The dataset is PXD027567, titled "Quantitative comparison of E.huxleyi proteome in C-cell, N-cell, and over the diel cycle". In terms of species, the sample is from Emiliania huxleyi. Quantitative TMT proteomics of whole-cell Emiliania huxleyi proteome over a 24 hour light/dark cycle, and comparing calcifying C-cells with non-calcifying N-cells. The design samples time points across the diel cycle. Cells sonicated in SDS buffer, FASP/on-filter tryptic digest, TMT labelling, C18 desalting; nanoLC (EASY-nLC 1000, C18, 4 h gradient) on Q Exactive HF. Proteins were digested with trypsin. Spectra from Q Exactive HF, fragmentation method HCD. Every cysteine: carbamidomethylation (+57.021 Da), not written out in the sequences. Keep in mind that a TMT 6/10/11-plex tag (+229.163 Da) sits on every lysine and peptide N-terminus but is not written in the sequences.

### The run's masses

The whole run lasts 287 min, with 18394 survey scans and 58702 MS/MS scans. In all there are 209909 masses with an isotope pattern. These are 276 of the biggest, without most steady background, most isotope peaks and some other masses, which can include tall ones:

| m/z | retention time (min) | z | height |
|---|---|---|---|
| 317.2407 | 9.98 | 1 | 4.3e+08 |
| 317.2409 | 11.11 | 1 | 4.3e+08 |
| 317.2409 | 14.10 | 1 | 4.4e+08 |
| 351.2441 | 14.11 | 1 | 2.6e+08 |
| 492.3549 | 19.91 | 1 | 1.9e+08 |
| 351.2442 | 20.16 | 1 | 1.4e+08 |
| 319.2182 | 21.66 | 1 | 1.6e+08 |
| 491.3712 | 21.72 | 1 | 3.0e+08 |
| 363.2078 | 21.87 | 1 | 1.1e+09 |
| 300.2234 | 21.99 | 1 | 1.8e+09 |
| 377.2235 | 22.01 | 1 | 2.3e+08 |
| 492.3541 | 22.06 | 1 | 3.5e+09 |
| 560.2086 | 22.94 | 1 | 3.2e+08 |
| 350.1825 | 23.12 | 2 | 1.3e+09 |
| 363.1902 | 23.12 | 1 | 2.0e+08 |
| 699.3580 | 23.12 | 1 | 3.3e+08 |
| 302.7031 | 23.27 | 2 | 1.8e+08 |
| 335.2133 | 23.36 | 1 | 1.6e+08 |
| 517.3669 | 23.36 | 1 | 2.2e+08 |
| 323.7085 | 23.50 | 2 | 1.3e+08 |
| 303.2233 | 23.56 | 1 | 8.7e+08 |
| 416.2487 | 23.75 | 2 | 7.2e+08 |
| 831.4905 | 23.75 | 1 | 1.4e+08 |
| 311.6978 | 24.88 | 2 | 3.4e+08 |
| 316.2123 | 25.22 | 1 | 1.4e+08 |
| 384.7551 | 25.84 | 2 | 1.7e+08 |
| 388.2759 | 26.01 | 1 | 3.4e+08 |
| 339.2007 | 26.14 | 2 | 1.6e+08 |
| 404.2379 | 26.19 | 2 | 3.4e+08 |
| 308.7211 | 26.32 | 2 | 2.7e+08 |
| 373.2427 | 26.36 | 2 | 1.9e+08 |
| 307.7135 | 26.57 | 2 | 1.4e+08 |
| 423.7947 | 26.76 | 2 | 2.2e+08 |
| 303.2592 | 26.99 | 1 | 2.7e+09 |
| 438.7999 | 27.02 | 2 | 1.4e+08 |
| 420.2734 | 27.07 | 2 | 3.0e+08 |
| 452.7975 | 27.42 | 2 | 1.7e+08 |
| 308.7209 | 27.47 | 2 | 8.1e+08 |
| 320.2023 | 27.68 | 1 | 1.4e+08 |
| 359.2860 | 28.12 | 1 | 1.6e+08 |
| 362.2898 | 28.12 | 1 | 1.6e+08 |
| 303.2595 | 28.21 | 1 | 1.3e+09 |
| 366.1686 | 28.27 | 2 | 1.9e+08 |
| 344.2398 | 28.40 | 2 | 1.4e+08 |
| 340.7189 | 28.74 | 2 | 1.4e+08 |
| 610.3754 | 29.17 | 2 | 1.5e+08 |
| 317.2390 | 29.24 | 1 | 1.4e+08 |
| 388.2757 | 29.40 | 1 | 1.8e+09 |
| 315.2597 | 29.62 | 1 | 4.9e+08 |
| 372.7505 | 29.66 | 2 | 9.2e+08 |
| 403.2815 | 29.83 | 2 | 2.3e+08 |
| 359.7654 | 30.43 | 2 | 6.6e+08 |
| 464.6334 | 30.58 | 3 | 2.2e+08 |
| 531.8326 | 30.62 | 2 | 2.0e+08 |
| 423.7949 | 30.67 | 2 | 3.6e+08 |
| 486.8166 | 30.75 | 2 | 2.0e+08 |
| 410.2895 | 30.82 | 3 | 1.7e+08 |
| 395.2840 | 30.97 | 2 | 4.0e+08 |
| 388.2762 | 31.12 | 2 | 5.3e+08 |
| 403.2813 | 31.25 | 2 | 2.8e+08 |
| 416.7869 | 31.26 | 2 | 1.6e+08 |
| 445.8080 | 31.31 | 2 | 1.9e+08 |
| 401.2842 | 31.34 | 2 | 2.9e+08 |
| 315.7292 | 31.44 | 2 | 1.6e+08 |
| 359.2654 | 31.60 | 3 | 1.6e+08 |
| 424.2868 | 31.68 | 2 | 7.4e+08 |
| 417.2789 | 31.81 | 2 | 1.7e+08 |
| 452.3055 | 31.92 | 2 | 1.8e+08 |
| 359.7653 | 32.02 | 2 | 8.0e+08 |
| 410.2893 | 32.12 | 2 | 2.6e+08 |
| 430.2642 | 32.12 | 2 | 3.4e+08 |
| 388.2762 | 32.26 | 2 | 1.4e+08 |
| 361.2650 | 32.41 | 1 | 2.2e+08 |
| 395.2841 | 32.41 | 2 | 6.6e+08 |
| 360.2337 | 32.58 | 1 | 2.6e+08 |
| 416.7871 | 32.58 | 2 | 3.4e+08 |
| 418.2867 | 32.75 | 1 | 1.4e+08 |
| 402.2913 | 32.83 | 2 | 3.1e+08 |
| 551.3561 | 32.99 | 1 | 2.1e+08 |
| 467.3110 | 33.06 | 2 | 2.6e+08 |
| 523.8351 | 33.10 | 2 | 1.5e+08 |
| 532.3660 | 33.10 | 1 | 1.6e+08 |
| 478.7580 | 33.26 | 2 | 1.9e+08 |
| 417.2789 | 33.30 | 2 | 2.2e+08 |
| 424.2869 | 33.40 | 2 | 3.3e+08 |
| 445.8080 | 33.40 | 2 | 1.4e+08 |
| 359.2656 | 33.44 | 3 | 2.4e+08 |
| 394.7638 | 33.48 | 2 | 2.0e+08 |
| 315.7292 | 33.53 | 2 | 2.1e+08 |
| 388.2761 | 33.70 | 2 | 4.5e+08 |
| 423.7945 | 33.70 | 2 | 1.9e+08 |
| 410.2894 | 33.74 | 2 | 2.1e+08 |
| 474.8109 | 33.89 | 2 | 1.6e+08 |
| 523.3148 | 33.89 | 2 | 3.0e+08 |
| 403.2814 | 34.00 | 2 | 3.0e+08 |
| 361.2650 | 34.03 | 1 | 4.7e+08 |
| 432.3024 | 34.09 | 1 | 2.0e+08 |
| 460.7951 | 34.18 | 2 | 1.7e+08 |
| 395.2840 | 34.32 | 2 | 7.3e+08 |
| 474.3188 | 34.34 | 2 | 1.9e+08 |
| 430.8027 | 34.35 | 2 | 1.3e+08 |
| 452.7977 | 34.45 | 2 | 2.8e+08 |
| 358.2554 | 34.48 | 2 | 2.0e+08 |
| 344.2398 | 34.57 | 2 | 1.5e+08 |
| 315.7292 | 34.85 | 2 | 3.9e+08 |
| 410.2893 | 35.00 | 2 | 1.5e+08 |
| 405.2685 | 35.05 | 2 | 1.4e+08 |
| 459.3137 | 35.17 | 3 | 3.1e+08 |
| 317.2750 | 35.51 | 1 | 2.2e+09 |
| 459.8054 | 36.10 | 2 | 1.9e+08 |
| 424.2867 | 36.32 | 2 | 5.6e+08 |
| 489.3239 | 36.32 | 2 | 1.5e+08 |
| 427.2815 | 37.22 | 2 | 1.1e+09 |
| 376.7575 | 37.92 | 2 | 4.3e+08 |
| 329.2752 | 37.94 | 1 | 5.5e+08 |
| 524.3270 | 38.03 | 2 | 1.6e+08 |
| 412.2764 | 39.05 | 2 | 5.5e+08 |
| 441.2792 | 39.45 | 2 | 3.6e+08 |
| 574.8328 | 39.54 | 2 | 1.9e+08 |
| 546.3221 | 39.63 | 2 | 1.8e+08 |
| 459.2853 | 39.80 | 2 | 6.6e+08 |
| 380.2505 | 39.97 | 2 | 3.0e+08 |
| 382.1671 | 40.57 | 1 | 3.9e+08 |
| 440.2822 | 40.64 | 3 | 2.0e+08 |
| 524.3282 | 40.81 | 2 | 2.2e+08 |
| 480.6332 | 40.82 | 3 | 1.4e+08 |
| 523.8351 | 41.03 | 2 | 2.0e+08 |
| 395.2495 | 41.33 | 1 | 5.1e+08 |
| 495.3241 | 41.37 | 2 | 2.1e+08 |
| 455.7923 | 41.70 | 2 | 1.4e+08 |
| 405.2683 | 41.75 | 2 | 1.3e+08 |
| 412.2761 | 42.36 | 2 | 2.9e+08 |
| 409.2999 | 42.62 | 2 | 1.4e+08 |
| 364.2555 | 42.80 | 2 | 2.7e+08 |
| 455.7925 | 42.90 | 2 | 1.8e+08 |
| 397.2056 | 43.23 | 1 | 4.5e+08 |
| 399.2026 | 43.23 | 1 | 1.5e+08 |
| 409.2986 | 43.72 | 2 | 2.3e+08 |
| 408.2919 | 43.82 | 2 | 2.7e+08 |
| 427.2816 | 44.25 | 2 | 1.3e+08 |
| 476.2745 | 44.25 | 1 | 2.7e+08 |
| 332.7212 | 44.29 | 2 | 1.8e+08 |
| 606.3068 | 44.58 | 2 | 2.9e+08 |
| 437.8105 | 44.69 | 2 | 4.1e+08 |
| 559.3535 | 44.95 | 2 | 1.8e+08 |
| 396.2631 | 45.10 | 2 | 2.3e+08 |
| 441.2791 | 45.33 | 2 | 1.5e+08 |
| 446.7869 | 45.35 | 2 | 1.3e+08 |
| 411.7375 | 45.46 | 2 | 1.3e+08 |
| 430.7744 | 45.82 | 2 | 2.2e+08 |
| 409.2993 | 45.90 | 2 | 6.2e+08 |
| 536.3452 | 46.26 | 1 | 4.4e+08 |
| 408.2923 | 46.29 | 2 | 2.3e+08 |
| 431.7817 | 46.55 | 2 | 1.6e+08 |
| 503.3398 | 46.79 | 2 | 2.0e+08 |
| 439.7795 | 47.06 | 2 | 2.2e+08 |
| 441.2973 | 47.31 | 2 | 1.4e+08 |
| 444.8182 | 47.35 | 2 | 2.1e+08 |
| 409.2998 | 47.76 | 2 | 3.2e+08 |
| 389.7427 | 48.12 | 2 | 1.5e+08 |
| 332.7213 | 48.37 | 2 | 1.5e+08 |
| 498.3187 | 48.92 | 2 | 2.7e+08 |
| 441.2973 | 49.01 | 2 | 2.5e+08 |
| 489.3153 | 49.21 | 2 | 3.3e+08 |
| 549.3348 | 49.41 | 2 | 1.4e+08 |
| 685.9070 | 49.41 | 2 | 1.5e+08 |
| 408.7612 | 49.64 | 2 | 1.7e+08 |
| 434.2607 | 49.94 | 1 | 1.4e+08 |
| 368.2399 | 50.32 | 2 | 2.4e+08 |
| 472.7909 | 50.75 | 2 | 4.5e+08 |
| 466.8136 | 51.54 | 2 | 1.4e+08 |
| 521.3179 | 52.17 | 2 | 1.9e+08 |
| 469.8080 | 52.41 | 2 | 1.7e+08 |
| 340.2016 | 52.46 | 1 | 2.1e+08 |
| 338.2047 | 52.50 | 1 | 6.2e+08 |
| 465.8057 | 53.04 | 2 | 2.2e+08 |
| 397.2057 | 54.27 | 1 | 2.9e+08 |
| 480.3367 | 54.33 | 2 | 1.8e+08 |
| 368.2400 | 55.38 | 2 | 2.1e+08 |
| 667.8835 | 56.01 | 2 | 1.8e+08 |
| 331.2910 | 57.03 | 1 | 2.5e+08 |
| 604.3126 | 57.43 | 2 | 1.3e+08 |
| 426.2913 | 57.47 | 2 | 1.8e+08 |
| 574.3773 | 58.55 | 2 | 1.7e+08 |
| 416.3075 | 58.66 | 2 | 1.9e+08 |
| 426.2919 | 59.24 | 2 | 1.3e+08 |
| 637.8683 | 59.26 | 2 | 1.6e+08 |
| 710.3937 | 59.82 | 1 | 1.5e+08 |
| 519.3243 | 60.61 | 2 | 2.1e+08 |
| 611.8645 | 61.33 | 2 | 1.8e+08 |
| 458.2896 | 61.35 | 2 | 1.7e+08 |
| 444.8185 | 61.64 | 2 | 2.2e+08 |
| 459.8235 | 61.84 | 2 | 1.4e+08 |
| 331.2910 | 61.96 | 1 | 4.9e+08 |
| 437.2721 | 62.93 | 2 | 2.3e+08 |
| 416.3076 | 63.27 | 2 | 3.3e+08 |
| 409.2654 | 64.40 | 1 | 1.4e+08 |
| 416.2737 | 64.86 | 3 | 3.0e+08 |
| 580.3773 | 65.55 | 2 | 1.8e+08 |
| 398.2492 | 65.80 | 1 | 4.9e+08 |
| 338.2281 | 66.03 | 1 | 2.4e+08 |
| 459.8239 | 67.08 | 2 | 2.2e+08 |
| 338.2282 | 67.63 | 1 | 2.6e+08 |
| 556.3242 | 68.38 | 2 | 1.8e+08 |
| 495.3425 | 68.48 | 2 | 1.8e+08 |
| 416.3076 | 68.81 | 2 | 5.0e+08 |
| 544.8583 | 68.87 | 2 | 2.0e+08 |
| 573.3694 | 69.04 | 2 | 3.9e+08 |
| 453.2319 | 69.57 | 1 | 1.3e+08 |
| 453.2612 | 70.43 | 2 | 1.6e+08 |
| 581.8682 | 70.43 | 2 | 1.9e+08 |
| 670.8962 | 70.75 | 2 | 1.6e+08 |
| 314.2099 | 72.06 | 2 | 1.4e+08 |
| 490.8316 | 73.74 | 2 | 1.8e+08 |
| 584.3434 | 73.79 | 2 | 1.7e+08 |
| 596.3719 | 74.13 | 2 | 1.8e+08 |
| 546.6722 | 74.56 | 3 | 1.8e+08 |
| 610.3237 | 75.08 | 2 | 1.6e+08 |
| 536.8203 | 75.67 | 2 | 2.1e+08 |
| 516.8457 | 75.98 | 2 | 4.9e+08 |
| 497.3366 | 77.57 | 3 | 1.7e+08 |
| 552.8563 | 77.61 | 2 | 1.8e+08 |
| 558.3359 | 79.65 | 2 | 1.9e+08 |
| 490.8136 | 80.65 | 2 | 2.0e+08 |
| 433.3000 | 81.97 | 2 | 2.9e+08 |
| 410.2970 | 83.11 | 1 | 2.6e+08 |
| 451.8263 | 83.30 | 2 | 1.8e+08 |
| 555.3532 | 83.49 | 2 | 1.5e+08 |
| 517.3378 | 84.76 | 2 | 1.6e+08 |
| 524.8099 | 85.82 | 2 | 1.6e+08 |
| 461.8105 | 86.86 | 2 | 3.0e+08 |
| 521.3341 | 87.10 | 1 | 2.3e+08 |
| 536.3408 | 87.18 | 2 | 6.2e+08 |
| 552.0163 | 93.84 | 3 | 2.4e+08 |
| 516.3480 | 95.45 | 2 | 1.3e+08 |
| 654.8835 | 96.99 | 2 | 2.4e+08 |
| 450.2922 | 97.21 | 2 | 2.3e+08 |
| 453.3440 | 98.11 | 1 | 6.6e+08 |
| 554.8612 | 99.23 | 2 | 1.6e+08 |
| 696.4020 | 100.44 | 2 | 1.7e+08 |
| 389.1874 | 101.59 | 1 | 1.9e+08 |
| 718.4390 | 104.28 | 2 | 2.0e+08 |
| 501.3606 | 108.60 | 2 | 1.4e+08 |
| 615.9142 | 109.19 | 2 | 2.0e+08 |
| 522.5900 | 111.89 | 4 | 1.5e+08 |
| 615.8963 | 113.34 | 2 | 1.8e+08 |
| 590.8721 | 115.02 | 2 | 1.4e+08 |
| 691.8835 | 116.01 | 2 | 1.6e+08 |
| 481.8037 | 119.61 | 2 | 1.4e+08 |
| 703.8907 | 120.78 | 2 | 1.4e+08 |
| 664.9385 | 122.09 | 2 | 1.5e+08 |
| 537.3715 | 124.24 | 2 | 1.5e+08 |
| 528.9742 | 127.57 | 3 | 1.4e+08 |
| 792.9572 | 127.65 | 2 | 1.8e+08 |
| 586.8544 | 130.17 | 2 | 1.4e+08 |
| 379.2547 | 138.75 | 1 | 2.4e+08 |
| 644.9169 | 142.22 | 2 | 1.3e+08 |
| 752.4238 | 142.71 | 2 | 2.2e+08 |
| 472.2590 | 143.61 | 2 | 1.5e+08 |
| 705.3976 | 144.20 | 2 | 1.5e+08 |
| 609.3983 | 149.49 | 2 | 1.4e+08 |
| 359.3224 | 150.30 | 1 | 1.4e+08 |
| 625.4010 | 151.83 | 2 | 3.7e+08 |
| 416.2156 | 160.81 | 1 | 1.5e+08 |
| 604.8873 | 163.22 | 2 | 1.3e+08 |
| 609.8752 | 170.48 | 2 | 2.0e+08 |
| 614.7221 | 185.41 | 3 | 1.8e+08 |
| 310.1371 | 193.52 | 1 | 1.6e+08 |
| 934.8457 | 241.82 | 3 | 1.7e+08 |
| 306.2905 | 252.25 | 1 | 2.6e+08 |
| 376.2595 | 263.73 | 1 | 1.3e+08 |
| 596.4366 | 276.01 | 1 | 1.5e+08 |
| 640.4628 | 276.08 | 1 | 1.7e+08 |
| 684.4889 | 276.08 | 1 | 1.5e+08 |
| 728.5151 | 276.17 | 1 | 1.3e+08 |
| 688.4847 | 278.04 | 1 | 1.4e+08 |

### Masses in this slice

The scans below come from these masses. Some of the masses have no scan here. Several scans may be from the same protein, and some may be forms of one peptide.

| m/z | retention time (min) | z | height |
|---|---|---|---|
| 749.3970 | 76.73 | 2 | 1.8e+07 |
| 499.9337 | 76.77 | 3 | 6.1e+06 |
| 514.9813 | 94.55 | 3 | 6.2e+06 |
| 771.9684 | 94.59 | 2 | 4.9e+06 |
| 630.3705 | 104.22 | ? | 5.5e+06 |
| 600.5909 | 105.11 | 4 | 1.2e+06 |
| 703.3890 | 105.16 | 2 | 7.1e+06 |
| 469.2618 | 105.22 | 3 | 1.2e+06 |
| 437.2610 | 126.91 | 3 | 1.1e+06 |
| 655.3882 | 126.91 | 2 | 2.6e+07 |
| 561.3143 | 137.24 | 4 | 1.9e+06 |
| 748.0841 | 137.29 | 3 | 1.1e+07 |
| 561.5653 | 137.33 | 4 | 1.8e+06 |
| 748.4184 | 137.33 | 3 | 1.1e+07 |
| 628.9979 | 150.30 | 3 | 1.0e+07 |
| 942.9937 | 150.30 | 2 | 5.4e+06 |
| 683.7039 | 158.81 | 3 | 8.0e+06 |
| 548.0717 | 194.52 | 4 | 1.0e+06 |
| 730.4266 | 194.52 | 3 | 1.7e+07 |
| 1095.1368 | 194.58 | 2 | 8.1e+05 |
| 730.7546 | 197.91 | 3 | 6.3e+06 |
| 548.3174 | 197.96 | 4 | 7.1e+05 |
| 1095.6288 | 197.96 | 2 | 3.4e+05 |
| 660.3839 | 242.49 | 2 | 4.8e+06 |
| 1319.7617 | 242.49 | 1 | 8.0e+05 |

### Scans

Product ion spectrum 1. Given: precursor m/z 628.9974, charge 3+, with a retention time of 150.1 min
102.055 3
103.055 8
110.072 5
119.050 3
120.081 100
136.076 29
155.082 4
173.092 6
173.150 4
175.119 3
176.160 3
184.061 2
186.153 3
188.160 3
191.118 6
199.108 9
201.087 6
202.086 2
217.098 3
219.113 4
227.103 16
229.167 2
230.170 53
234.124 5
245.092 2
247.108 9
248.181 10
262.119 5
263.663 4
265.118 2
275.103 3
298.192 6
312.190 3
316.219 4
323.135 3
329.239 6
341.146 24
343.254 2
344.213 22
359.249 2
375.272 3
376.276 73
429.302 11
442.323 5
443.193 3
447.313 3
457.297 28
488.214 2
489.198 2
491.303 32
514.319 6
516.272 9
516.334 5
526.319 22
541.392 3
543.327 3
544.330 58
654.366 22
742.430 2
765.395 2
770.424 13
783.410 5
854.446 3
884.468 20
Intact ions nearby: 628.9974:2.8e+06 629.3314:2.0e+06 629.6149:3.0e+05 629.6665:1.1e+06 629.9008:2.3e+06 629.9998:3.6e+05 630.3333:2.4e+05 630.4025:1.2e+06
Likeliest peptide: NLSPENFAEYDK - 99%
Peak labels: 376.28 is y1 +K, 491.30 is y2 +D, 654.37 is y3 +Y, 783.41 is y4 +E, 854.45 is y5 +A, 344.21 is b1 +N, 457.30 is b2 +L, 544.33 is b3 +S, 770.42 is b5 +PE, 884.47 is b6 +N, 359.25 is y1-NH3, 765.40 is y4-H2O, 526.32 is b3-H2O, 316.22 is a1, 429.30 is a2, 516.33 is a3, 742.43 is a5, 173.09 is internal-AE-CO, 191.12 is internal-FA-CO, 199.11 is internal-PE-CO, 201.09 is internal-AE, 219.11 is internal-FA, 227.10 is internal-PE, 234.12 is internal-NF-CO, 262.12 is internal-NF, 323.14 is internal-PEN-H2O, 341.15 is internal-PEN, 488.21 is internal-PENF, 102.06 is immonium E, 120.08 is immonium F, 136.08 is immonium Y, 230.17 is tag ion

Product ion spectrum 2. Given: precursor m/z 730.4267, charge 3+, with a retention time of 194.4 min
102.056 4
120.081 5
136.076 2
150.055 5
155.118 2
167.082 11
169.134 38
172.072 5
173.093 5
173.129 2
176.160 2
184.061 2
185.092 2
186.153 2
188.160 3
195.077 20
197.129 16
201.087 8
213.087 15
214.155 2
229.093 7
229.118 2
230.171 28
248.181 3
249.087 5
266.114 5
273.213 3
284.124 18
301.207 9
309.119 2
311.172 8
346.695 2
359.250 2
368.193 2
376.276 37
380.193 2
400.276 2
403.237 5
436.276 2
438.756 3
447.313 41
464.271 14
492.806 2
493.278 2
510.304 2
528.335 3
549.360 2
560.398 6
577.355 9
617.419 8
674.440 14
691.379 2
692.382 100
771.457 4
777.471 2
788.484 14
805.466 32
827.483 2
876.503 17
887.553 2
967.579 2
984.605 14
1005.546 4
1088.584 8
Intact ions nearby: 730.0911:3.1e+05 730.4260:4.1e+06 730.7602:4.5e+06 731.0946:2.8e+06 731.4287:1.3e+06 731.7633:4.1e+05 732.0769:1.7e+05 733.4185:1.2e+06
Likeliest peptide: AYIDIAETVPVNGGLAK - 99%
Peak labels: 376.28 is y1 +K, 447.31 is y2 +A, 560.40 is y3 +L, 617.42 is y4 +G, 674.44 is y5 +G, 788.48 is y6 +N, 887.55 is y7 +V, 984.61 is y8 +P, 492.81 is y8 2+, 301.21 is b1 +A, 464.27 is b2 +Y, 577.36 is b3 +I, 692.38 is b4 +D, 805.47 is b5 +I, 876.50 is b6 +A, 1005.55 is b7 +E, 359.25 is y1-NH3, 771.46 is y6-NH3, 967.58 is y8-NH3, 1088.58 is b8-H2O, 273.21 is a1, 436.28 is a2, 549.36 is a3, 777.47 is a5, 169.13 is internal-VP-CO, 172.07 is internal-NG, 173.09 is internal-AE-CO, 197.13 is internal-VP, 201.09 is internal-AE, 229.09 is internal-NGG, 229.12 is internal-ID, 311.17 is internal-PVN, 368.19 is internal-PVNG, 102.06 is immonium E, 136.08 is immonium Y, 230.17 is tag ion

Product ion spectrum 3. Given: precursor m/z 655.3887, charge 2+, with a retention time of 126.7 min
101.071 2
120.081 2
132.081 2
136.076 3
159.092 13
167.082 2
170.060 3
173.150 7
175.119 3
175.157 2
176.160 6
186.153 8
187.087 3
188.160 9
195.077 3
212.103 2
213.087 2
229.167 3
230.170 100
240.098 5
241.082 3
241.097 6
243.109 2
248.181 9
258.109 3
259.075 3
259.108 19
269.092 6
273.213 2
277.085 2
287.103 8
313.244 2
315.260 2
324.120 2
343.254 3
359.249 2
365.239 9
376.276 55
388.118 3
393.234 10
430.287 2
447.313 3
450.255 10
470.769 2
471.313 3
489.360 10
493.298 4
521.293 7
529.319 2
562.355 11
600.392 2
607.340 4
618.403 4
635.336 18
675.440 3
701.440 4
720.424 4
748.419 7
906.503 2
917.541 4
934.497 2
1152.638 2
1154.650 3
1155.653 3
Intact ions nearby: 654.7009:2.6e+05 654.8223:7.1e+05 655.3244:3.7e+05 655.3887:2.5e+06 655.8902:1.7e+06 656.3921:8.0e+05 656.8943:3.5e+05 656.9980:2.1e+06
Likeliest peptide: YGANLWK - 99%
Peak labels: 376.28 is y1 +K, 562.36 is y2 +W, 675.44 is y3 +L, 917.54 is y6 +GAN, 393.23 is b1 +Y, 450.26 is b2 +G, 521.29 is b3 +A, 635.34 is b4 +N, 748.42 is b5 +L, 934.50 is b6 +W, 359.25 is y1-NH3, 365.24 is a1, 493.30 is a3, 607.34 is a4, 720.42 is a5, 906.50 is a6, 243.11 is internal-GAN, 136.08 is immonium Y, 159.09 is immonium W, 230.17 is tag ion

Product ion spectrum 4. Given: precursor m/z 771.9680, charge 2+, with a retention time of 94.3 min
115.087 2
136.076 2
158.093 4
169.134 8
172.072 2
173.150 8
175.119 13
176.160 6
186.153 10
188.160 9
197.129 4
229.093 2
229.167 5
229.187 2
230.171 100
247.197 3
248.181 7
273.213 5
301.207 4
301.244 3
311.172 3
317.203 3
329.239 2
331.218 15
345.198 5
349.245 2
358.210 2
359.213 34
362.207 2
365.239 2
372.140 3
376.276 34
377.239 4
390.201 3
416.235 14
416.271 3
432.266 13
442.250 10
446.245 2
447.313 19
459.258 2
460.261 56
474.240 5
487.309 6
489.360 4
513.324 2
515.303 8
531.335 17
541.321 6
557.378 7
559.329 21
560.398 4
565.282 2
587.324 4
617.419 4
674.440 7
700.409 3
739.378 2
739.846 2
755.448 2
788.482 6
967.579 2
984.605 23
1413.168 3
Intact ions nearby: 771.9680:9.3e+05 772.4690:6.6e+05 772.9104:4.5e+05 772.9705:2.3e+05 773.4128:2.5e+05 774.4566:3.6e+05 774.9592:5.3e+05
Compared with scan 2, this peptide measures about 646.34 Da lighter. Recurring here: that scan's y1, y2, y3, y4, y5, y6 and y8. Shifted by that mass: scan 2's b7 to 359.21 (b1 here).
Likeliest peptide: ETVPVNGGLAK - 99%
Peak labels: 376.28 is y1 +K, 447.31 is y2 +A, 560.40 is y3 +L, 617.42 is y4 +G, 674.44 is y5 +G, 788.48 is y6 +N, 984.61 is y8 +PV, 359.21 is b1 +E, 460.26 is b2 +T, 559.33 is b3 +V, 755.45 is b5 +PV, 967.58 is y8-NH3, 442.25 is b2-H2O, 541.32 is b3-H2O, 331.22 is a1, 432.27 is a2, 531.34 is a3, 169.13 is internal-VP-CO, 172.07 is internal-NG, 197.13 is internal-VP, 229.09 is internal-NGG, 311.17 is internal-PVN, 230.17 is tag ion

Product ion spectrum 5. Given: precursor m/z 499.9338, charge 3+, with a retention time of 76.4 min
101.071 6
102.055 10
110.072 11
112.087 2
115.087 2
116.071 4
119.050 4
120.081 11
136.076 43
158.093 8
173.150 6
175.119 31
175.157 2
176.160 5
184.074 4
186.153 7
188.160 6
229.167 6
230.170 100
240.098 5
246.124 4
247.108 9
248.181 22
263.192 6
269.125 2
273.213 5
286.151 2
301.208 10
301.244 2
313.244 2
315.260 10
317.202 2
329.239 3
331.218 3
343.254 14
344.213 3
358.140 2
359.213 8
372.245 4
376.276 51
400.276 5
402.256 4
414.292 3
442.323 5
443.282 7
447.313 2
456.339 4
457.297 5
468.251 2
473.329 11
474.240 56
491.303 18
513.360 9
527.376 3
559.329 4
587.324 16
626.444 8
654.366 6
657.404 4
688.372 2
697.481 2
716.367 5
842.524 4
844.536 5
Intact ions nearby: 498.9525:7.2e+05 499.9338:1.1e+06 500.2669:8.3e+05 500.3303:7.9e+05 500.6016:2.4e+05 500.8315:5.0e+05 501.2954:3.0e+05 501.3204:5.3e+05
Likeliest peptide: EDIEQYDK - 99%
Peak labels: 376.28 is y1 +K, 491.30 is y2 +D, 654.37 is y3 +Y, 359.21 is b1 +E, 474.24 is b2 +D, 587.32 is b3 +I, 716.37 is b4 +E, 331.22 is a1, 559.33 is a3, 688.37 is a4, 101.07 is immonium Q, 102.06 is immonium E, 136.08 is immonium Y, 230.17 is tag ion

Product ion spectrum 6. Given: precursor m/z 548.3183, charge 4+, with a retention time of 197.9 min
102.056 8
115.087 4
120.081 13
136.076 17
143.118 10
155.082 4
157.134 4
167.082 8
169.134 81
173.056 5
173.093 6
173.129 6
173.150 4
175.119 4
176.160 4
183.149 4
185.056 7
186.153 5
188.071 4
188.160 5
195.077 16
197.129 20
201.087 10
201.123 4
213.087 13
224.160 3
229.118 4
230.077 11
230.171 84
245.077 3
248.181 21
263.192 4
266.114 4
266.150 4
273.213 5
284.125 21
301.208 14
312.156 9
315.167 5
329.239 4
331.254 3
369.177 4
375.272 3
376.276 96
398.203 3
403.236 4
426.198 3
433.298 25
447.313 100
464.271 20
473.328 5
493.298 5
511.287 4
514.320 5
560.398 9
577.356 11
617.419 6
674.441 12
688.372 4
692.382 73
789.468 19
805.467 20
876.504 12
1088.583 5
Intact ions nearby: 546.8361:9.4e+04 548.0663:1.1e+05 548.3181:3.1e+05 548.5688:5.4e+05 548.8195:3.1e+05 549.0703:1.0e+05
Compared with scan 2, this peptide measures about 0.99 Da heavier. Recurring here: scan 2's b4, b5, b6, y1, y2, y3, y4 and y5. Shifted by that mass, divided by the ion's charge: that scan's y6 to 789.47, y8 2+ to 493.30.
Likeliest peptide: AYIDIAETVPVN[Deamidated]GGLAK - 99%
Peak labels: 376.28 is y1 +K, 447.31 is y2 +A, 224.16 is y2 2+, 560.40 is y3 +L, 617.42 is y4 +G, 674.44 is y5 +G, 789.47 is y6 +N[Deamidated], 493.30 is y8 2+ +PV, 301.21 is b1 +A, 464.27 is b2 +Y, 577.36 is b3 +I, 692.38 is b4 +D, 805.47 is b5 +I, 876.50 is b6 +A, 1088.58 is b8-H2O, 273.21 is a1, 169.13 is internal-VP-CO, 173.06 is internal-N[Deamidated]G, 173.09 is internal-AE-CO, 173.13 is internal-TV-CO, 197.13 is internal-VP, 201.09 is internal-AE, 201.12 is internal-TV, 229.12 is internal-ID, 230.08 is internal-N[Deamidated]GG, 312.16 is internal-PVN[Deamidated], 369.18 is internal-PVN[Deamidated]G, 426.20 is internal-PVN[Deamidated]GG, 102.06 is immonium E, 136.08 is immonium Y, 230.17 is tag ion

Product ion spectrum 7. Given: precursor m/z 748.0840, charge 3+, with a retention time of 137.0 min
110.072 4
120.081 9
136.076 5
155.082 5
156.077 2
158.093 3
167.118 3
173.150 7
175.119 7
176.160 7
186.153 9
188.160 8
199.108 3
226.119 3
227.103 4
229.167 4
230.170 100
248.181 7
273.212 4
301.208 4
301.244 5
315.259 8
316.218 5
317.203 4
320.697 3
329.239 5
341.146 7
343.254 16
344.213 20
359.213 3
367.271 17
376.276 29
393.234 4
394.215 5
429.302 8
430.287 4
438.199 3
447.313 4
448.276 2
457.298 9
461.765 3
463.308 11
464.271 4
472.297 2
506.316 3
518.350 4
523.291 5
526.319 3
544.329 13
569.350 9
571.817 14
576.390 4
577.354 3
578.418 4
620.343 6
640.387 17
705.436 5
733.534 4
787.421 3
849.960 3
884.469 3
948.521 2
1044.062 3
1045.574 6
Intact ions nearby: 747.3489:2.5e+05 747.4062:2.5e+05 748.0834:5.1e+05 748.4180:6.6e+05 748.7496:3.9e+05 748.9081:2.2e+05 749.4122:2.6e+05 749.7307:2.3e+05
Against scan 1, the neutral mass is about 357.26 Da heavier. The peaks in common include that scan's b1, b2, b3, b6 and y1.
Likeliest peptide: NLSPENFAEYDKK - 99%
Peak labels: 376.28 is y1 +K, 733.53 is y2 +K, 367.27 is y2 2+, 506.32 is y4 2+ +YD, 849.96 is y10 2+, 344.21 is b1 +N, 457.30 is b2 +L, 544.33 is b3 +S, 884.47 is b6 +PEN, 526.32 is b3-H2O, 316.22 is a1, 429.30 is a2, 341.15 is internal-PEN, 120.08 is immonium F, 136.08 is immonium Y, 230.17 is tag ion

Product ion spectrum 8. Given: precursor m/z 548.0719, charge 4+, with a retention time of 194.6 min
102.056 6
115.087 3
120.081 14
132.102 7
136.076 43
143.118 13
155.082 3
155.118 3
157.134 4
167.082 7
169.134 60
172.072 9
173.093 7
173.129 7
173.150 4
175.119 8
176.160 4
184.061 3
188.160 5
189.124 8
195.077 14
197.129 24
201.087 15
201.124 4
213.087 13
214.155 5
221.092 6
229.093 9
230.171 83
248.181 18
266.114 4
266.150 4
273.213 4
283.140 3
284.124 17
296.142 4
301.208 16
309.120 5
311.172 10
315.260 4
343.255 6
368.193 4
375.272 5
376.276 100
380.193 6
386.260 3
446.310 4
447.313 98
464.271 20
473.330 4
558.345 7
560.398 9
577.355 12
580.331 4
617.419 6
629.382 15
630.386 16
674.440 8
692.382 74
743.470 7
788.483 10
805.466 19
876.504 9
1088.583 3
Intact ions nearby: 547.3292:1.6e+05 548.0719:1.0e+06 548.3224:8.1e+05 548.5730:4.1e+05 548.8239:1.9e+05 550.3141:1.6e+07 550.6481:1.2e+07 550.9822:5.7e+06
The same neutral mass as scan 2, at another charge and at about the same time. The peaks in common include that scan's b5, b6, y1, y2, y3, y4, y5 and y6.
Likeliest peptide: AYIDIAETVPVNGGLAK - 99%
Peak labels: 376.28 is y1 +K, 447.31 is y2 +A, 560.40 is y3 +L, 617.42 is y4 +G, 674.44 is y5 +G, 788.48 is y6 +N, 301.21 is b1 +A, 464.27 is b2 +Y, 577.36 is b3 +I, 692.38 is b4 +D, 805.47 is b5 +I, 876.50 is b6 +A, 1088.58 is b8-H2O, 273.21 is a1, 169.13 is internal-VP-CO, 172.07 is internal-NG, 173.09 is internal-AE-CO, 173.13 is internal-TV-CO, 197.13 is internal-VP, 201.09 is internal-AE, 201.12 is internal-TV, 229.09 is internal-NGG, 311.17 is internal-PVN, 368.19 is internal-PVNG, 102.06 is immonium E, 136.08 is immonium Y, 230.17 is tag ion

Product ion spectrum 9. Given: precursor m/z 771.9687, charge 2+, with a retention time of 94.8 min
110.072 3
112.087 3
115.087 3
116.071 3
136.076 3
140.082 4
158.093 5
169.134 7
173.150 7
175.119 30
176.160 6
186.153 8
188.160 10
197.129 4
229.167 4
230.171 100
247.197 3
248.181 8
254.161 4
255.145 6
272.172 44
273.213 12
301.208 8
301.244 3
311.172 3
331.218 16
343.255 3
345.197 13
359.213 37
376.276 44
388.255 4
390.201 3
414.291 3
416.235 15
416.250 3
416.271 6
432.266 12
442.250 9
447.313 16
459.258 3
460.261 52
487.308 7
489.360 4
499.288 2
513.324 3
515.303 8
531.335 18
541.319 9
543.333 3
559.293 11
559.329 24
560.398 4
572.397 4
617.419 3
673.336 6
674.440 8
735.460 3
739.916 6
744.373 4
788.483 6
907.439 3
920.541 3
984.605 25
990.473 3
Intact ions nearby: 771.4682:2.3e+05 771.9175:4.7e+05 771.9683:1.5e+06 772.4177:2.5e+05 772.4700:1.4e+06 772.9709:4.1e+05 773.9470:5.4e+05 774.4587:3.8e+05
The same precursor as scan 4. Recurring here: that scan's b3, y1, y2, y3, y4, y5, y6 and y8.
Likeliest peptide: ETVPVNGGLAK - 99%
Peak labels: 376.28 is y1 +K, 447.31 is y2 +A, 560.40 is y3 +L, 617.42 is y4 +G, 674.44 is y5 +G, 788.48 is y6 +N, 984.61 is y8 +PV, 359.21 is b1 +E, 460.26 is b2 +T, 559.33 is b3 +V, 442.25 is b2-H2O, 541.32 is b3-H2O, 331.22 is a1, 432.27 is a2, 531.34 is a3, 169.13 is internal-VP-CO, 197.13 is internal-VP, 311.17 is internal-PVN, 230.17 is tag ion

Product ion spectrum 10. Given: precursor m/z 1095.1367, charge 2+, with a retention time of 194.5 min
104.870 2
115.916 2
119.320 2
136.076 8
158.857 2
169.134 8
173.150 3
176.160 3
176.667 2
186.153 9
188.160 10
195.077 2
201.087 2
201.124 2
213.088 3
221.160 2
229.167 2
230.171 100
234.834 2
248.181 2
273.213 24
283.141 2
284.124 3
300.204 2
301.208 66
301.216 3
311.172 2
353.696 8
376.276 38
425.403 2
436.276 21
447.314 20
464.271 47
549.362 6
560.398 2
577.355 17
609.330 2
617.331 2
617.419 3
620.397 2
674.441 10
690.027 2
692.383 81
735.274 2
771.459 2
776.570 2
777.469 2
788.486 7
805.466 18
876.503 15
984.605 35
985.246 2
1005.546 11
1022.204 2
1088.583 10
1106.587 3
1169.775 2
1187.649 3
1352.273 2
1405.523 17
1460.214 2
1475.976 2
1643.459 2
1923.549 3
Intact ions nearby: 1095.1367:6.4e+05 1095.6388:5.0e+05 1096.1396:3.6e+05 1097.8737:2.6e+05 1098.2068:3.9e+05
The same neutral mass as scan 8, at another charge and at about the same time. The peaks in common include that scan's b5, b6, y1, y2, y3, y4, y5 and y6.
Likeliest peptide: AYIDIAETVPVNGGLAK - 99%
Peak labels: 376.28 is y1 +K, 447.31 is y2 +A, 560.40 is y3 +L, 617.42 is y4 +G, 674.44 is y5 +G, 788.49 is y6 +N, 984.61 is y8 +PV, 301.21 is b1 +A, 464.27 is b2 +Y, 577.36 is b3 +I, 692.38 is b4 +D, 805.47 is b5 +I, 876.50 is b6 +A, 1005.55 is b7 +E, 1106.59 is b8 +T, 771.46 is y6-NH3, 1088.58 is b8-H2O, 1187.65 is b9-H2O, 273.21 is a1, 436.28 is a2, 549.36 is a3, 777.47 is a5, 201.09 is internal-AE, 201.12 is internal-TV, 311.17 is internal-PVN, 136.08 is immonium Y, 230.17 is tag ion

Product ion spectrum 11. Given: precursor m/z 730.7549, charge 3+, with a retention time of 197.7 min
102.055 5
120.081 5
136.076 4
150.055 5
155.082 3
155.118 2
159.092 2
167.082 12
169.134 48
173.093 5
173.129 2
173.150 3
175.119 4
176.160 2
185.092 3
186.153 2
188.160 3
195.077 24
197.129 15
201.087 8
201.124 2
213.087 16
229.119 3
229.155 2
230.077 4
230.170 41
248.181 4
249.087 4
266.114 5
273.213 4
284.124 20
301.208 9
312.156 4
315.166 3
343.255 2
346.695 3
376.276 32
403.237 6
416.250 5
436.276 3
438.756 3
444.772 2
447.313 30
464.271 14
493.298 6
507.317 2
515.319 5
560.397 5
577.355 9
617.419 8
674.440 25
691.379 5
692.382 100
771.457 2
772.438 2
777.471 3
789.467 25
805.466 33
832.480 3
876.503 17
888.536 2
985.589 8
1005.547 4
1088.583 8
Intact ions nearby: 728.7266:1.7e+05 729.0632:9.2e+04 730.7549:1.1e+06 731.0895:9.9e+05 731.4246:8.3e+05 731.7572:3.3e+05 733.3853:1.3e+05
Same neutral mass as scan 6, in a different charge state and at about the same time. Recurring here: scan 6's b6, y1, y2, y3, y4, y5, y6 and y8 2+.
Likeliest peptide: AYIDIAETVPVN[Deamidated]GGLAK - 99%
Peak labels: 376.28 is y1 +K, 447.31 is y2 +A, 560.40 is y3 +L, 617.42 is y4 +G, 674.44 is y5 +G, 789.47 is y6 +N[Deamidated], 888.54 is y7 +V, 444.77 is y7 2+, 985.59 is y8 +P, 493.30 is y8 2+, 301.21 is b1 +A, 464.27 is b2 +Y, 577.36 is b3 +I, 692.38 is b4 +D, 805.47 is b5 +I, 876.50 is b6 +A, 1005.55 is b7 +E, 772.44 is y6-NH3, 1088.58 is b8-H2O, 273.21 is a1, 436.28 is a2, 777.47 is a5, 169.13 is internal-VP-CO, 173.09 is internal-AE-CO, 173.13 is internal-TV-CO, 197.13 is internal-VP, 201.09 is internal-AE, 201.12 is internal-TV, 229.12 is internal-ID, 230.08 is internal-N[Deamidated]GG, 312.16 is internal-PVN[Deamidated], 102.06 is immonium E, 136.08 is immonium Y, 230.17 is tag ion

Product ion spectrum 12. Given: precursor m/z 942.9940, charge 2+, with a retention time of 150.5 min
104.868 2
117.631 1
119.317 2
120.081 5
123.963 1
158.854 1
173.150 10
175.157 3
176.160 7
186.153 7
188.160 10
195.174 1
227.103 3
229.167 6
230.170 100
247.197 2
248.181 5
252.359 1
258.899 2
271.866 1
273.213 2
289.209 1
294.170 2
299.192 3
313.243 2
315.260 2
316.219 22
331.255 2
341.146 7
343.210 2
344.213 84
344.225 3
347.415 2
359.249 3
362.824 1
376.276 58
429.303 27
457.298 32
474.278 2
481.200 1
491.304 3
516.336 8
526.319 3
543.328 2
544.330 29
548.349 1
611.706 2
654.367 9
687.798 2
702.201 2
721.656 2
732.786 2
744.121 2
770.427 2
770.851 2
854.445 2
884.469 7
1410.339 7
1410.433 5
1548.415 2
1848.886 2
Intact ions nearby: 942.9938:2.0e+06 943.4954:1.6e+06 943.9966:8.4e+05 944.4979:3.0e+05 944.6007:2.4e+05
Same neutral mass as scan 1, in a different charge state and at about the same time. The peaks in common include scan 1's b2, b3, b5, b6, y1, y2, y3 and y5.
Likeliest peptide: NLSPENFAEYDK - 99%
Peak labels: 376.28 is y1 +K, 491.30 is y2 +D, 654.37 is y3 +Y, 854.45 is y5 +AE, 344.21 is b1 +N, 457.30 is b2 +L, 544.33 is b3 +S, 770.43 is b5 +PE, 884.47 is b6 +N, 359.25 is y1-NH3, 474.28 is y2-NH3, 526.32 is b3-H2O, 316.22 is a1, 429.30 is a2, 516.34 is a3, 227.10 is internal-PE, 341.15 is internal-PEN, 120.08 is immonium F, 230.17 is tag ion

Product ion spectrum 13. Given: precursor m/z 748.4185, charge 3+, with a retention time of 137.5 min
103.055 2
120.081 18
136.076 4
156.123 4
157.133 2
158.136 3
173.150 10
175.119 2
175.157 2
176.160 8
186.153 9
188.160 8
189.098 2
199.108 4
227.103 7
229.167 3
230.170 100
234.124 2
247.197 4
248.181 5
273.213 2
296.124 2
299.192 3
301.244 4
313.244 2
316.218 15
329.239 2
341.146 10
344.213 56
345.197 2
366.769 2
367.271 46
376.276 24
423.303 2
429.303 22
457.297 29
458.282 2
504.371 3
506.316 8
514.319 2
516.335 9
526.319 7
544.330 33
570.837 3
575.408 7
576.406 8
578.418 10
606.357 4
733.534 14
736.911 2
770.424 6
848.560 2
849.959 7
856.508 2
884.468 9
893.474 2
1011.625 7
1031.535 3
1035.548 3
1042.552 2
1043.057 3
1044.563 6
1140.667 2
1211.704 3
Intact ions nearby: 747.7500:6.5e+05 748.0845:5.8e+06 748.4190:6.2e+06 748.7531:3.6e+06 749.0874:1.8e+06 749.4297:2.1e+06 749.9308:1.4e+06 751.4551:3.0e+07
Likeliest peptide: NLSPENFAEYDKK as its M+1 isotope - 99%
Peak labels: 376.28 is y1 +K, 733.53 is y2 +K, 367.27 is y2 2+, 848.56 is y3 +D, 1011.63 is y4 +Y, 506.32 is y4 2+, 1140.67 is y5 +E, 570.84 is y5 2+, 1211.70 is y6 +A, 606.36 is y6 2+, 736.91 is y8 2+ +NF, 849.96 is y10 2+ +PE, 893.47 is y11 2+ +S, 344.21 is b1 +N, 457.30 is b2 +L, 544.33 is b3 +S, 770.42 is b5 +PE, 884.47 is b6 +N, 1031.54 is b7 +F, 526.32 is b3-H2O, 316.22 is a1, 429.30 is a2, 516.34 is a3, 199.11 is internal-PE-CO, 227.10 is internal-PE, 341.15 is internal-PEN, 120.08 is immonium F, 136.08 is immonium Y, 230.17 is tag ion

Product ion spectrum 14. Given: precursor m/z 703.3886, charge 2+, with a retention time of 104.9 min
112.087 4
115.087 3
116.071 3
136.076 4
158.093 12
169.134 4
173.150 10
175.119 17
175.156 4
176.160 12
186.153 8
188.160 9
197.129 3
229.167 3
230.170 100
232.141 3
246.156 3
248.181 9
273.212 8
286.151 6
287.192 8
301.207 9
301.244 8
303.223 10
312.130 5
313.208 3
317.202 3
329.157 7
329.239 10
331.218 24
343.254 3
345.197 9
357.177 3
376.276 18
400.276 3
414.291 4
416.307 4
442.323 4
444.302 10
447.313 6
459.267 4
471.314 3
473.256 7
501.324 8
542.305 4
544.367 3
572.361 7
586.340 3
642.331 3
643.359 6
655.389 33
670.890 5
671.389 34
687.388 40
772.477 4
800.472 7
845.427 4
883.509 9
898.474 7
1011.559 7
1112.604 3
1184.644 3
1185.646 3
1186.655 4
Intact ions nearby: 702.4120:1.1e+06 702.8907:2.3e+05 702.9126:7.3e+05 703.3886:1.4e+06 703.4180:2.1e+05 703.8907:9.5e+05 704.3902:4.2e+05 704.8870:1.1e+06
Likeliest peptide: TLGADIM[Oxidation]INGR - 99%
Peak labels: 175.12 is y1 +R, 232.14 is y2 +G, 459.27 is y4 +IN, 331.22 is b1 +T, 444.30 is b2 +L, 501.32 is b3 +G, 572.36 is b4 +A, 687.39 is b5 +D, 800.47 is b6 +I, 158.09 is y1-NH3, 329.16 is y3-NH3, 542.31 is y5-CH4SO, 655.39 is y6-CH4SO, 898.47 is y9-CH4SO, 1011.56 is y10-CH4SO, 883.51 is b7-CH4SO, 303.22 is a1, 416.31 is a2, 544.37 is a4, 772.48 is a6, 671.39 is p-CH4SO 2+, 357.18 is internal-LGAD, 112.09 is immonium R-NH3, 230.17 is tag ion

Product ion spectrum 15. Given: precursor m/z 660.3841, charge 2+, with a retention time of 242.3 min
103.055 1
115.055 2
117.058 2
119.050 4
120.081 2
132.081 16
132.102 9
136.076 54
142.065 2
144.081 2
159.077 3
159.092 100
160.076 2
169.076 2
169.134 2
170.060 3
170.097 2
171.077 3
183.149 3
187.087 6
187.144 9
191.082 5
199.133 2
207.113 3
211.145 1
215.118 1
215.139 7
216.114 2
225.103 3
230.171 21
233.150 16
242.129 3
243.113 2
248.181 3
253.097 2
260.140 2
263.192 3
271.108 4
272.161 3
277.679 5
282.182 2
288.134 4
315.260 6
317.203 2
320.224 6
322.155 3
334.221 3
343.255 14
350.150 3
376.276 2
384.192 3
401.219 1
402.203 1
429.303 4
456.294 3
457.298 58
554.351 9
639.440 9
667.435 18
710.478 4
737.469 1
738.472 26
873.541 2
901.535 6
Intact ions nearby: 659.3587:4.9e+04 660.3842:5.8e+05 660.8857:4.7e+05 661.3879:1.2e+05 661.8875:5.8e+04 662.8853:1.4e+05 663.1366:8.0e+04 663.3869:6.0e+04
Likeliest peptide: LNPLAYWTL - 99%
Peak labels: 132.10 is y1 +L, 233.15 is y2 +T, 343.26 is b1 +L, 457.30 is b2 +N, 554.35 is b3 +P, 667.44 is b4 +L, 738.47 is b5 +A, 901.54 is b6 +Y, 215.14 is y2-H2O, 401.22 is y3-H2O, 315.26 is a1, 429.30 is a2, 639.44 is a4, 710.48 is a5, 873.54 is a6, 183.15 is internal-PL-CO, 211.15 is internal-PL, 260.14 is internal-WT-CO, 282.18 is internal-PLA, 288.13 is internal-WT, 322.16 is internal-YW-CO, 350.15 is internal-YW, 136.08 is immonium Y, 159.09 is immonium W, 230.17 is tag ion

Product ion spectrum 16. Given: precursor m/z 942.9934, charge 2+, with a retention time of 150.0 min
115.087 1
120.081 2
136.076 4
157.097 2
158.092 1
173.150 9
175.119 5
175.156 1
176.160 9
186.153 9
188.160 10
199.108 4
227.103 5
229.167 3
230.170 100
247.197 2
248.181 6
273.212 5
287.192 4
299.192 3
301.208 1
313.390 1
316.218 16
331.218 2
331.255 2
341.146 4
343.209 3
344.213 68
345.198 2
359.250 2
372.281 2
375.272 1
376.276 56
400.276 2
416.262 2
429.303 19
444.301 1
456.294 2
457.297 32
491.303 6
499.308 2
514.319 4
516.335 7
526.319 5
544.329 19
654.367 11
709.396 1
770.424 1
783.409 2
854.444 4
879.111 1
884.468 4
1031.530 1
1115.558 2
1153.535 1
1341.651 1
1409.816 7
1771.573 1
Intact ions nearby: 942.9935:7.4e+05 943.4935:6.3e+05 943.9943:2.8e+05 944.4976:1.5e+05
The same precursor as scan 12. The peaks in common include scan 12's b2, b3, b5, b6, y1, y2, y3 and y5.
Likeliest peptide: NLSPENFAEYDK - 99%
Peak labels: 376.28 is y1 +K, 491.30 is y2 +D, 654.37 is y3 +Y, 783.41 is y4 +E, 854.44 is y5 +A, 1115.56 is y7 +NF, 1341.65 is y9 +PE, 344.21 is b1 +N, 457.30 is b2 +L, 544.33 is b3 +S, 770.42 is b5 +PE, 884.47 is b6 +N, 1031.53 is b7 +F, 359.25 is y1-NH3, 526.32 is b3-H2O, 316.22 is a1, 429.30 is a2, 516.34 is a3, 199.11 is internal-PE-CO, 227.10 is internal-PE, 341.15 is internal-PEN, 120.08 is immonium F, 136.08 is immonium Y, 230.17 is tag ion

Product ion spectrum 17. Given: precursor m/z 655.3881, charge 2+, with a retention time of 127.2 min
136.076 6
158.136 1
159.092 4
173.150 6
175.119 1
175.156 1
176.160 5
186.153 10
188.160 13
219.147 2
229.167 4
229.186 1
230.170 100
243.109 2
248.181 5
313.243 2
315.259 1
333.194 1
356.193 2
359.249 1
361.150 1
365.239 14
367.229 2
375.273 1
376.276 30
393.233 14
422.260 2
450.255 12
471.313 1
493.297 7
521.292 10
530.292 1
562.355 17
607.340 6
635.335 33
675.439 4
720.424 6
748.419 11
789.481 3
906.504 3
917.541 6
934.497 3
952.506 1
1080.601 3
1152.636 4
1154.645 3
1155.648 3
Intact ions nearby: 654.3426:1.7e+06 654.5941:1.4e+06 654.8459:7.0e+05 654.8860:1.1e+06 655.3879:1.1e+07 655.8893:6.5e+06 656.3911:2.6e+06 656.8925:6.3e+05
The same precursor as scan 3. Shared peaks include scan 3's b3, b4, b5, b6, y1, y2, y3 and y6.
Likeliest peptide: YGANLWK - 99%
Peak labels: 376.28 is y1 +K, 562.36 is y2 +W, 675.44 is y3 +L, 789.48 is y4 +N, 917.54 is y6 +GA, 393.23 is b1 +Y, 450.26 is b2 +G, 521.29 is b3 +A, 635.34 is b4 +N, 748.42 is b5 +L, 934.50 is b6 +W, 359.25 is y1-NH3, 365.24 is a1, 422.26 is a2, 493.30 is a3, 607.34 is a4, 720.42 is a5, 906.50 is a6, 243.11 is internal-GAN, 356.19 is internal-GANL, 136.08 is immonium Y, 159.09 is immonium W, 230.17 is tag ion

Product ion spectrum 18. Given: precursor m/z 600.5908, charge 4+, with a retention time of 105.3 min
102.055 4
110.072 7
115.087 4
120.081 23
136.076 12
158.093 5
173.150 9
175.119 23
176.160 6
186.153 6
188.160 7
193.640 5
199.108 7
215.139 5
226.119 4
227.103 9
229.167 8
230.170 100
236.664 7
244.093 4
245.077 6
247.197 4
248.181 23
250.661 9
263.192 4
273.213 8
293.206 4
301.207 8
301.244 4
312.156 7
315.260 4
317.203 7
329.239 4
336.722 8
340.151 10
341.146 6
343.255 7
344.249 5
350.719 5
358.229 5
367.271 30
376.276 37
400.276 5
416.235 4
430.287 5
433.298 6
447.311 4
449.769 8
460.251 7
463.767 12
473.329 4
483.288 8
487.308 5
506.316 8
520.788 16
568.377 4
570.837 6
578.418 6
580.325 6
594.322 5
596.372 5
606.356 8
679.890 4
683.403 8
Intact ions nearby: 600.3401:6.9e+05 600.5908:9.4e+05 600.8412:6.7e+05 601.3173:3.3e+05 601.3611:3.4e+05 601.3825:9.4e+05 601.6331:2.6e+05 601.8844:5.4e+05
Likeliest peptide: RNLSPENFAEYDKK as its M+1 isotope - 99%
Peak labels: 376.28 is y1 +K, 367.27 is y2 2+ +K, 506.32 is y4 2+ +YD, 570.84 is y5 2+ +E, 606.36 is y6 2+ +A, 679.89 is y7 2+ +F, 193.64 is b1 2+ +R, 250.66 is b2 2+ +N, 350.72 is b4 2+ +LS, 463.77 is b6 2+ +PE, 520.79 is b7 2+ +N, 594.32 is b8 2+ +F, 483.29 is b2-NH3, 596.37 is b3-NH3, 683.40 is b4-NH3, 341.15 is internal-PEN, 102.06 is immonium E, 120.08 is immonium F, 136.08 is immonium Y, 230.17 is tag ion

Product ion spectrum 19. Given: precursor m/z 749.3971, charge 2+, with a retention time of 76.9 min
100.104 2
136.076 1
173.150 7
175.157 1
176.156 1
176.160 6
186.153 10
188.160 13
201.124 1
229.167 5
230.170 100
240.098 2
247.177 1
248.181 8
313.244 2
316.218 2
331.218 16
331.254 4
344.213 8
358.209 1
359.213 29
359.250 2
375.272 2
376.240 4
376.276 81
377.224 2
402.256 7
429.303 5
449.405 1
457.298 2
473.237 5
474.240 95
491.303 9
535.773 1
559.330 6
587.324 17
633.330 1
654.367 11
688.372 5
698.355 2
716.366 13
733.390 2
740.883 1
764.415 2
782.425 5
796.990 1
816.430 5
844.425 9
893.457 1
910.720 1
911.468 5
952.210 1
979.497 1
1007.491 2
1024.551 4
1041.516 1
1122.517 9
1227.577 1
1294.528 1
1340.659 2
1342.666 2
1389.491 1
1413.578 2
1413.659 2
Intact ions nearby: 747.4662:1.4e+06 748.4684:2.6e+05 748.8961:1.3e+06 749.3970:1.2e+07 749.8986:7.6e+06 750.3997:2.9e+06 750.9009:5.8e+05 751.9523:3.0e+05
Same neutral mass as scan 5, in a different charge state and at about the same time. Recurring here: that scan's b1, b2, b3, b4, y1, y2 and y3.
Likeliest peptide: EDIEQYDK - 99%
Peak labels: 376.28 is y1 +K, 491.30 is y2 +D, 654.37 is y3 +Y, 782.43 is y4 +Q, 911.47 is y5 +E, 1024.55 is y6 +I, 359.21 is b1 +E, 474.24 is b2 +D, 587.32 is b3 +I, 716.37 is b4 +E, 844.43 is b5 +Q, 1007.49 is b6 +Y, 1122.52 is b7 +D, 359.25 is y1-NH3, 764.42 is y4-H2O, 893.46 is y5-H2O, 698.36 is b4-H2O, 331.22 is a1, 559.33 is a3, 688.37 is a4, 816.43 is a5, 979.50 is a6, 740.88 is p-NH3 2+, 136.08 is immonium Y, 230.17 is tag ion

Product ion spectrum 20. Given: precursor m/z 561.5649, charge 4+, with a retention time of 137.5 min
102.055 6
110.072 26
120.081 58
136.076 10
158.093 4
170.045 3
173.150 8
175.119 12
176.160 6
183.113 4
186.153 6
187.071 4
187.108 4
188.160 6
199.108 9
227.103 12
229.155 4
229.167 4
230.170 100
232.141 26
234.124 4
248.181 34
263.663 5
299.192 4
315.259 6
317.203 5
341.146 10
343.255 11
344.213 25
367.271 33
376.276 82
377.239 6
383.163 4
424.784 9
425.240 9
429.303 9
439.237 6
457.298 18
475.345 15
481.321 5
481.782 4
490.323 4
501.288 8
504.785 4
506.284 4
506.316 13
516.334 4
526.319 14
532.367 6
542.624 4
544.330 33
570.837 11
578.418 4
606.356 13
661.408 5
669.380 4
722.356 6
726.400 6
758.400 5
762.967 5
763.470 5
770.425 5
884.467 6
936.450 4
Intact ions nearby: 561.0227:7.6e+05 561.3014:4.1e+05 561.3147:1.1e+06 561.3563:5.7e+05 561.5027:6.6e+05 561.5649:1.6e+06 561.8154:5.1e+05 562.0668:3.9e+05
Likeliest peptide: NLSPENFAEYDKK as its M+1 isotope - 99%
Peak labels: 376.28 is y1 +K, 367.27 is y2 2+ +K, 424.78 is y3 2+ +D, 506.32 is y4 2+ +Y, 570.84 is y5 2+ +E, 606.36 is y6 2+ +A, 344.21 is b1 +N, 457.30 is b2 +L, 544.33 is b3 +S, 770.43 is b5 +PE, 884.47 is b6 +N, 526.32 is b3-H2O, 429.30 is a2, 516.33 is a3, 199.11 is internal-PE-CO, 227.10 is internal-PE, 341.15 is internal-PEN, 102.06 is immonium E, 120.08 is immonium F, 136.08 is immonium Y, 230.17 is tag ion

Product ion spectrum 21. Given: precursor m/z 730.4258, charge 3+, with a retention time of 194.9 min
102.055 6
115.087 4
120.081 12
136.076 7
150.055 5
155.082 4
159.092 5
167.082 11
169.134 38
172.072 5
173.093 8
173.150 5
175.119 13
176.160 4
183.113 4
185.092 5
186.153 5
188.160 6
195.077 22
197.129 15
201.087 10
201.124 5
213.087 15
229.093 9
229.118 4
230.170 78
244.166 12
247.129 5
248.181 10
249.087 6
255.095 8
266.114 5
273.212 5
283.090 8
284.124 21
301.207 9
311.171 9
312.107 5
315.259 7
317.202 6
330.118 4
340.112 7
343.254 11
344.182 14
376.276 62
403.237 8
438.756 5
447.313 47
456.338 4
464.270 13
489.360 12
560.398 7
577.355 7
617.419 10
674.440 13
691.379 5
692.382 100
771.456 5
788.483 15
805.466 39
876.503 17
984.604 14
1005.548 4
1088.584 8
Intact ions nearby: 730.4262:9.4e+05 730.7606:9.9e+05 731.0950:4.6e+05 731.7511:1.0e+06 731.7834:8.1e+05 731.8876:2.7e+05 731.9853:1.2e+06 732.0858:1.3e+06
Same precursor as scan 2. Shared peaks include that scan's b7, y1, y2, y3, y4, y5, y6 and y8.
Likeliest peptide: AYIDIAETVPVNGGLAK - 99%
Peak labels: 376.28 is y1 +K, 447.31 is y2 +A, 560.40 is y3 +L, 617.42 is y4 +G, 674.44 is y5 +G, 788.48 is y6 +N, 984.60 is y8 +PV, 301.21 is b1 +A, 464.27 is b2 +Y, 577.36 is b3 +I, 692.38 is b4 +D, 805.47 is b5 +I, 876.50 is b6 +A, 1005.55 is b7 +E, 771.46 is y6-NH3, 1088.58 is b8-H2O, 273.21 is a1, 169.13 is internal-VP-CO, 172.07 is internal-NG, 173.09 is internal-AE-CO, 183.11 is internal-TV-H2O, 197.13 is internal-VP, 201.09 is internal-AE, 201.12 is internal-TV, 229.09 is internal-NGG, 229.12 is internal-ID, 311.17 is internal-PVN, 102.06 is immonium E, 136.08 is immonium Y, 230.17 is tag ion

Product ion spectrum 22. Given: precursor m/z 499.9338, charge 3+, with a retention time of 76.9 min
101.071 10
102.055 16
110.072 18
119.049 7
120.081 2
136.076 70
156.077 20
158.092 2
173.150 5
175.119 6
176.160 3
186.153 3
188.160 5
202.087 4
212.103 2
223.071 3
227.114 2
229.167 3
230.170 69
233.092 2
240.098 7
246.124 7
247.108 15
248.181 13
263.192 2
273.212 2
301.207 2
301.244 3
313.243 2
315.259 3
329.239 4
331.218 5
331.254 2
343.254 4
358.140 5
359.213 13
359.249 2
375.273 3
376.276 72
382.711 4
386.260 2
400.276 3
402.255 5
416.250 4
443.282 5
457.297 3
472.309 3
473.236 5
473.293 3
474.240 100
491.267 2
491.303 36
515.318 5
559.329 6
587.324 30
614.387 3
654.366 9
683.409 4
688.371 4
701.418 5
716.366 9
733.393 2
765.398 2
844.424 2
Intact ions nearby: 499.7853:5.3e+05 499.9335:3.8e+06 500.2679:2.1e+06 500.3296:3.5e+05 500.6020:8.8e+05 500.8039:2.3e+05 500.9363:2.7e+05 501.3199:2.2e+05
Same precursor as scan 5. Shared peaks include that scan's b1, b2, b3, b4, y1, y2 and y3.
Likeliest peptide: EDIEQYDK - 99%
Peak labels: 376.28 is y1 +K, 491.30 is y2 +D, 654.37 is y3 +Y, 359.21 is b1 +E, 474.24 is b2 +D, 587.32 is b3 +I, 716.37 is b4 +E, 844.42 is b5 +Q, 359.25 is y1-NH3, 473.29 is y2-H2O, 765.40 is y4-NH3, 382.71 is y4-H2O 2+, 331.22 is a1, 559.33 is a3, 688.37 is a4, 101.07 is immonium Q, 102.06 is immonium E, 136.08 is immonium Y, 230.17 is tag ion

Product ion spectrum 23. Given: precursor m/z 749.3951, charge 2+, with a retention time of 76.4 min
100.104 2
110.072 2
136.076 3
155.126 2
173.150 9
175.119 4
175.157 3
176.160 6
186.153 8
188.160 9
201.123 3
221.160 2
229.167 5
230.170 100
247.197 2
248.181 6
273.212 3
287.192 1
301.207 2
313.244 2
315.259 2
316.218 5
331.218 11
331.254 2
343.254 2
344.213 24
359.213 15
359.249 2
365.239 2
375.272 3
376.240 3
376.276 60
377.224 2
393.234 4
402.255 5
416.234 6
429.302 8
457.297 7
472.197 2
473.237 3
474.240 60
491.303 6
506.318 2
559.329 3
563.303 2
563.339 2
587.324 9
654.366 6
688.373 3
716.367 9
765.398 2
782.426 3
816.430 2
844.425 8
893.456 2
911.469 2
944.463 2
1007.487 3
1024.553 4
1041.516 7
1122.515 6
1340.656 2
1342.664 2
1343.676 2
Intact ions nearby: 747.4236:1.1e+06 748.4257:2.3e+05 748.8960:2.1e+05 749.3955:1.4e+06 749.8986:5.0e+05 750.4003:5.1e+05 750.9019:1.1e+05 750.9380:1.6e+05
The same neutral mass as scan 5, in a different charge state and at about the same time. Recurring here: that scan's b1, b2, b3, b4, y1, y2 and y3.
Likeliest peptide: EDIEQYDK - 99%
Peak labels: 376.28 is y1 +K, 491.30 is y2 +D, 654.37 is y3 +Y, 782.43 is y4 +Q, 911.47 is y5 +E, 1024.55 is y6 +I, 359.21 is b1 +E, 474.24 is b2 +D, 587.32 is b3 +I, 716.37 is b4 +E, 844.43 is b5 +Q, 1007.49 is b6 +Y, 1122.52 is b7 +D, 359.25 is y1-NH3, 765.40 is y4-NH3, 893.46 is y5-H2O, 331.22 is a1, 559.33 is a3, 688.37 is a4, 816.43 is a5, 136.08 is immonium Y, 230.17 is tag ion

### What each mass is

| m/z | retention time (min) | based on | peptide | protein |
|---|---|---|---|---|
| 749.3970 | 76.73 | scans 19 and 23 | EDIEQYDK | PAPR |
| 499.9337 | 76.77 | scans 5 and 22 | EDIEQYDK | PAPR |
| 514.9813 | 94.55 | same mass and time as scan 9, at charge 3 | ETVPVNGGLAK | PAPR |
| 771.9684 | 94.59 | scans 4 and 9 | ETVPVNGGLAK | PAPR |
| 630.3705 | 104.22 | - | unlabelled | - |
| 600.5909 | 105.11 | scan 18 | RNLSPENFAEYDKK as its M+1 isotope | PAPR |
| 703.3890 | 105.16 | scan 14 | TLGADIM[Oxidation]INGR | PAPR |
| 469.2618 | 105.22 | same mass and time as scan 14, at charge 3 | TLGADIM[Oxidation]INGR | PAPR |
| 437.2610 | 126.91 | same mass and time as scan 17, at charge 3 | YGANLWK | PAPR |
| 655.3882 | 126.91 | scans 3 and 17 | YGANLWK | PAPR |
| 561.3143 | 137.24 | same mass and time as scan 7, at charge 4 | NLSPENFAEYDKK | PAPR |
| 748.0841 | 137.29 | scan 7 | NLSPENFAEYDKK | PAPR |
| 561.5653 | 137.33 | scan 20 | NLSPENFAEYDKK as its M+1 isotope | PAPR |
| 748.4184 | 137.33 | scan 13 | NLSPENFAEYDKK as its M+1 isotope | PAPR |
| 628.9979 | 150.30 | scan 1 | NLSPENFAEYDK | PAPR |
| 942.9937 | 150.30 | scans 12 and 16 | NLSPENFAEYDK | PAPR |
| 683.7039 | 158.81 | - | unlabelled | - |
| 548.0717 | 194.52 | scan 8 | AYIDIAETVPVNGGLAK | PAPR |
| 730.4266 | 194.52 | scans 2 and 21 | AYIDIAETVPVNGGLAK | PAPR |
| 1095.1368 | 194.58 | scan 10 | AYIDIAETVPVNGGLAK | PAPR |
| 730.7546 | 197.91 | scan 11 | AYIDIAETVPVN[Deamidated]GGLAK | PAPR |
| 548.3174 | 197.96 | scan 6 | AYIDIAETVPVN[Deamidated]GGLAK | PAPR |
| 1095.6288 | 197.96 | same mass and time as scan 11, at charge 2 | AYIDIAETVPVN[Deamidated]GGLAK | PAPR |
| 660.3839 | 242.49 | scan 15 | LNPLAYWTL | PAPR |
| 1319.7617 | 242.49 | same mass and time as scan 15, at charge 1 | LNPLAYWTL | PAPR |

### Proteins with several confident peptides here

- Scans 1, 2, 3, 4, 5, 6, 7, 8, 9, 10, 11, 12, 13, 14, 15, 16, 17, 18, 19, 20, 21, 22 and 23: 9 peptides of 3'-phosphoadenosine 5'-phosphosulfate reductase (PAPR, R1F9I6). These scans cover residues 141-169, 182-192 and 201-226 of its 449 residues.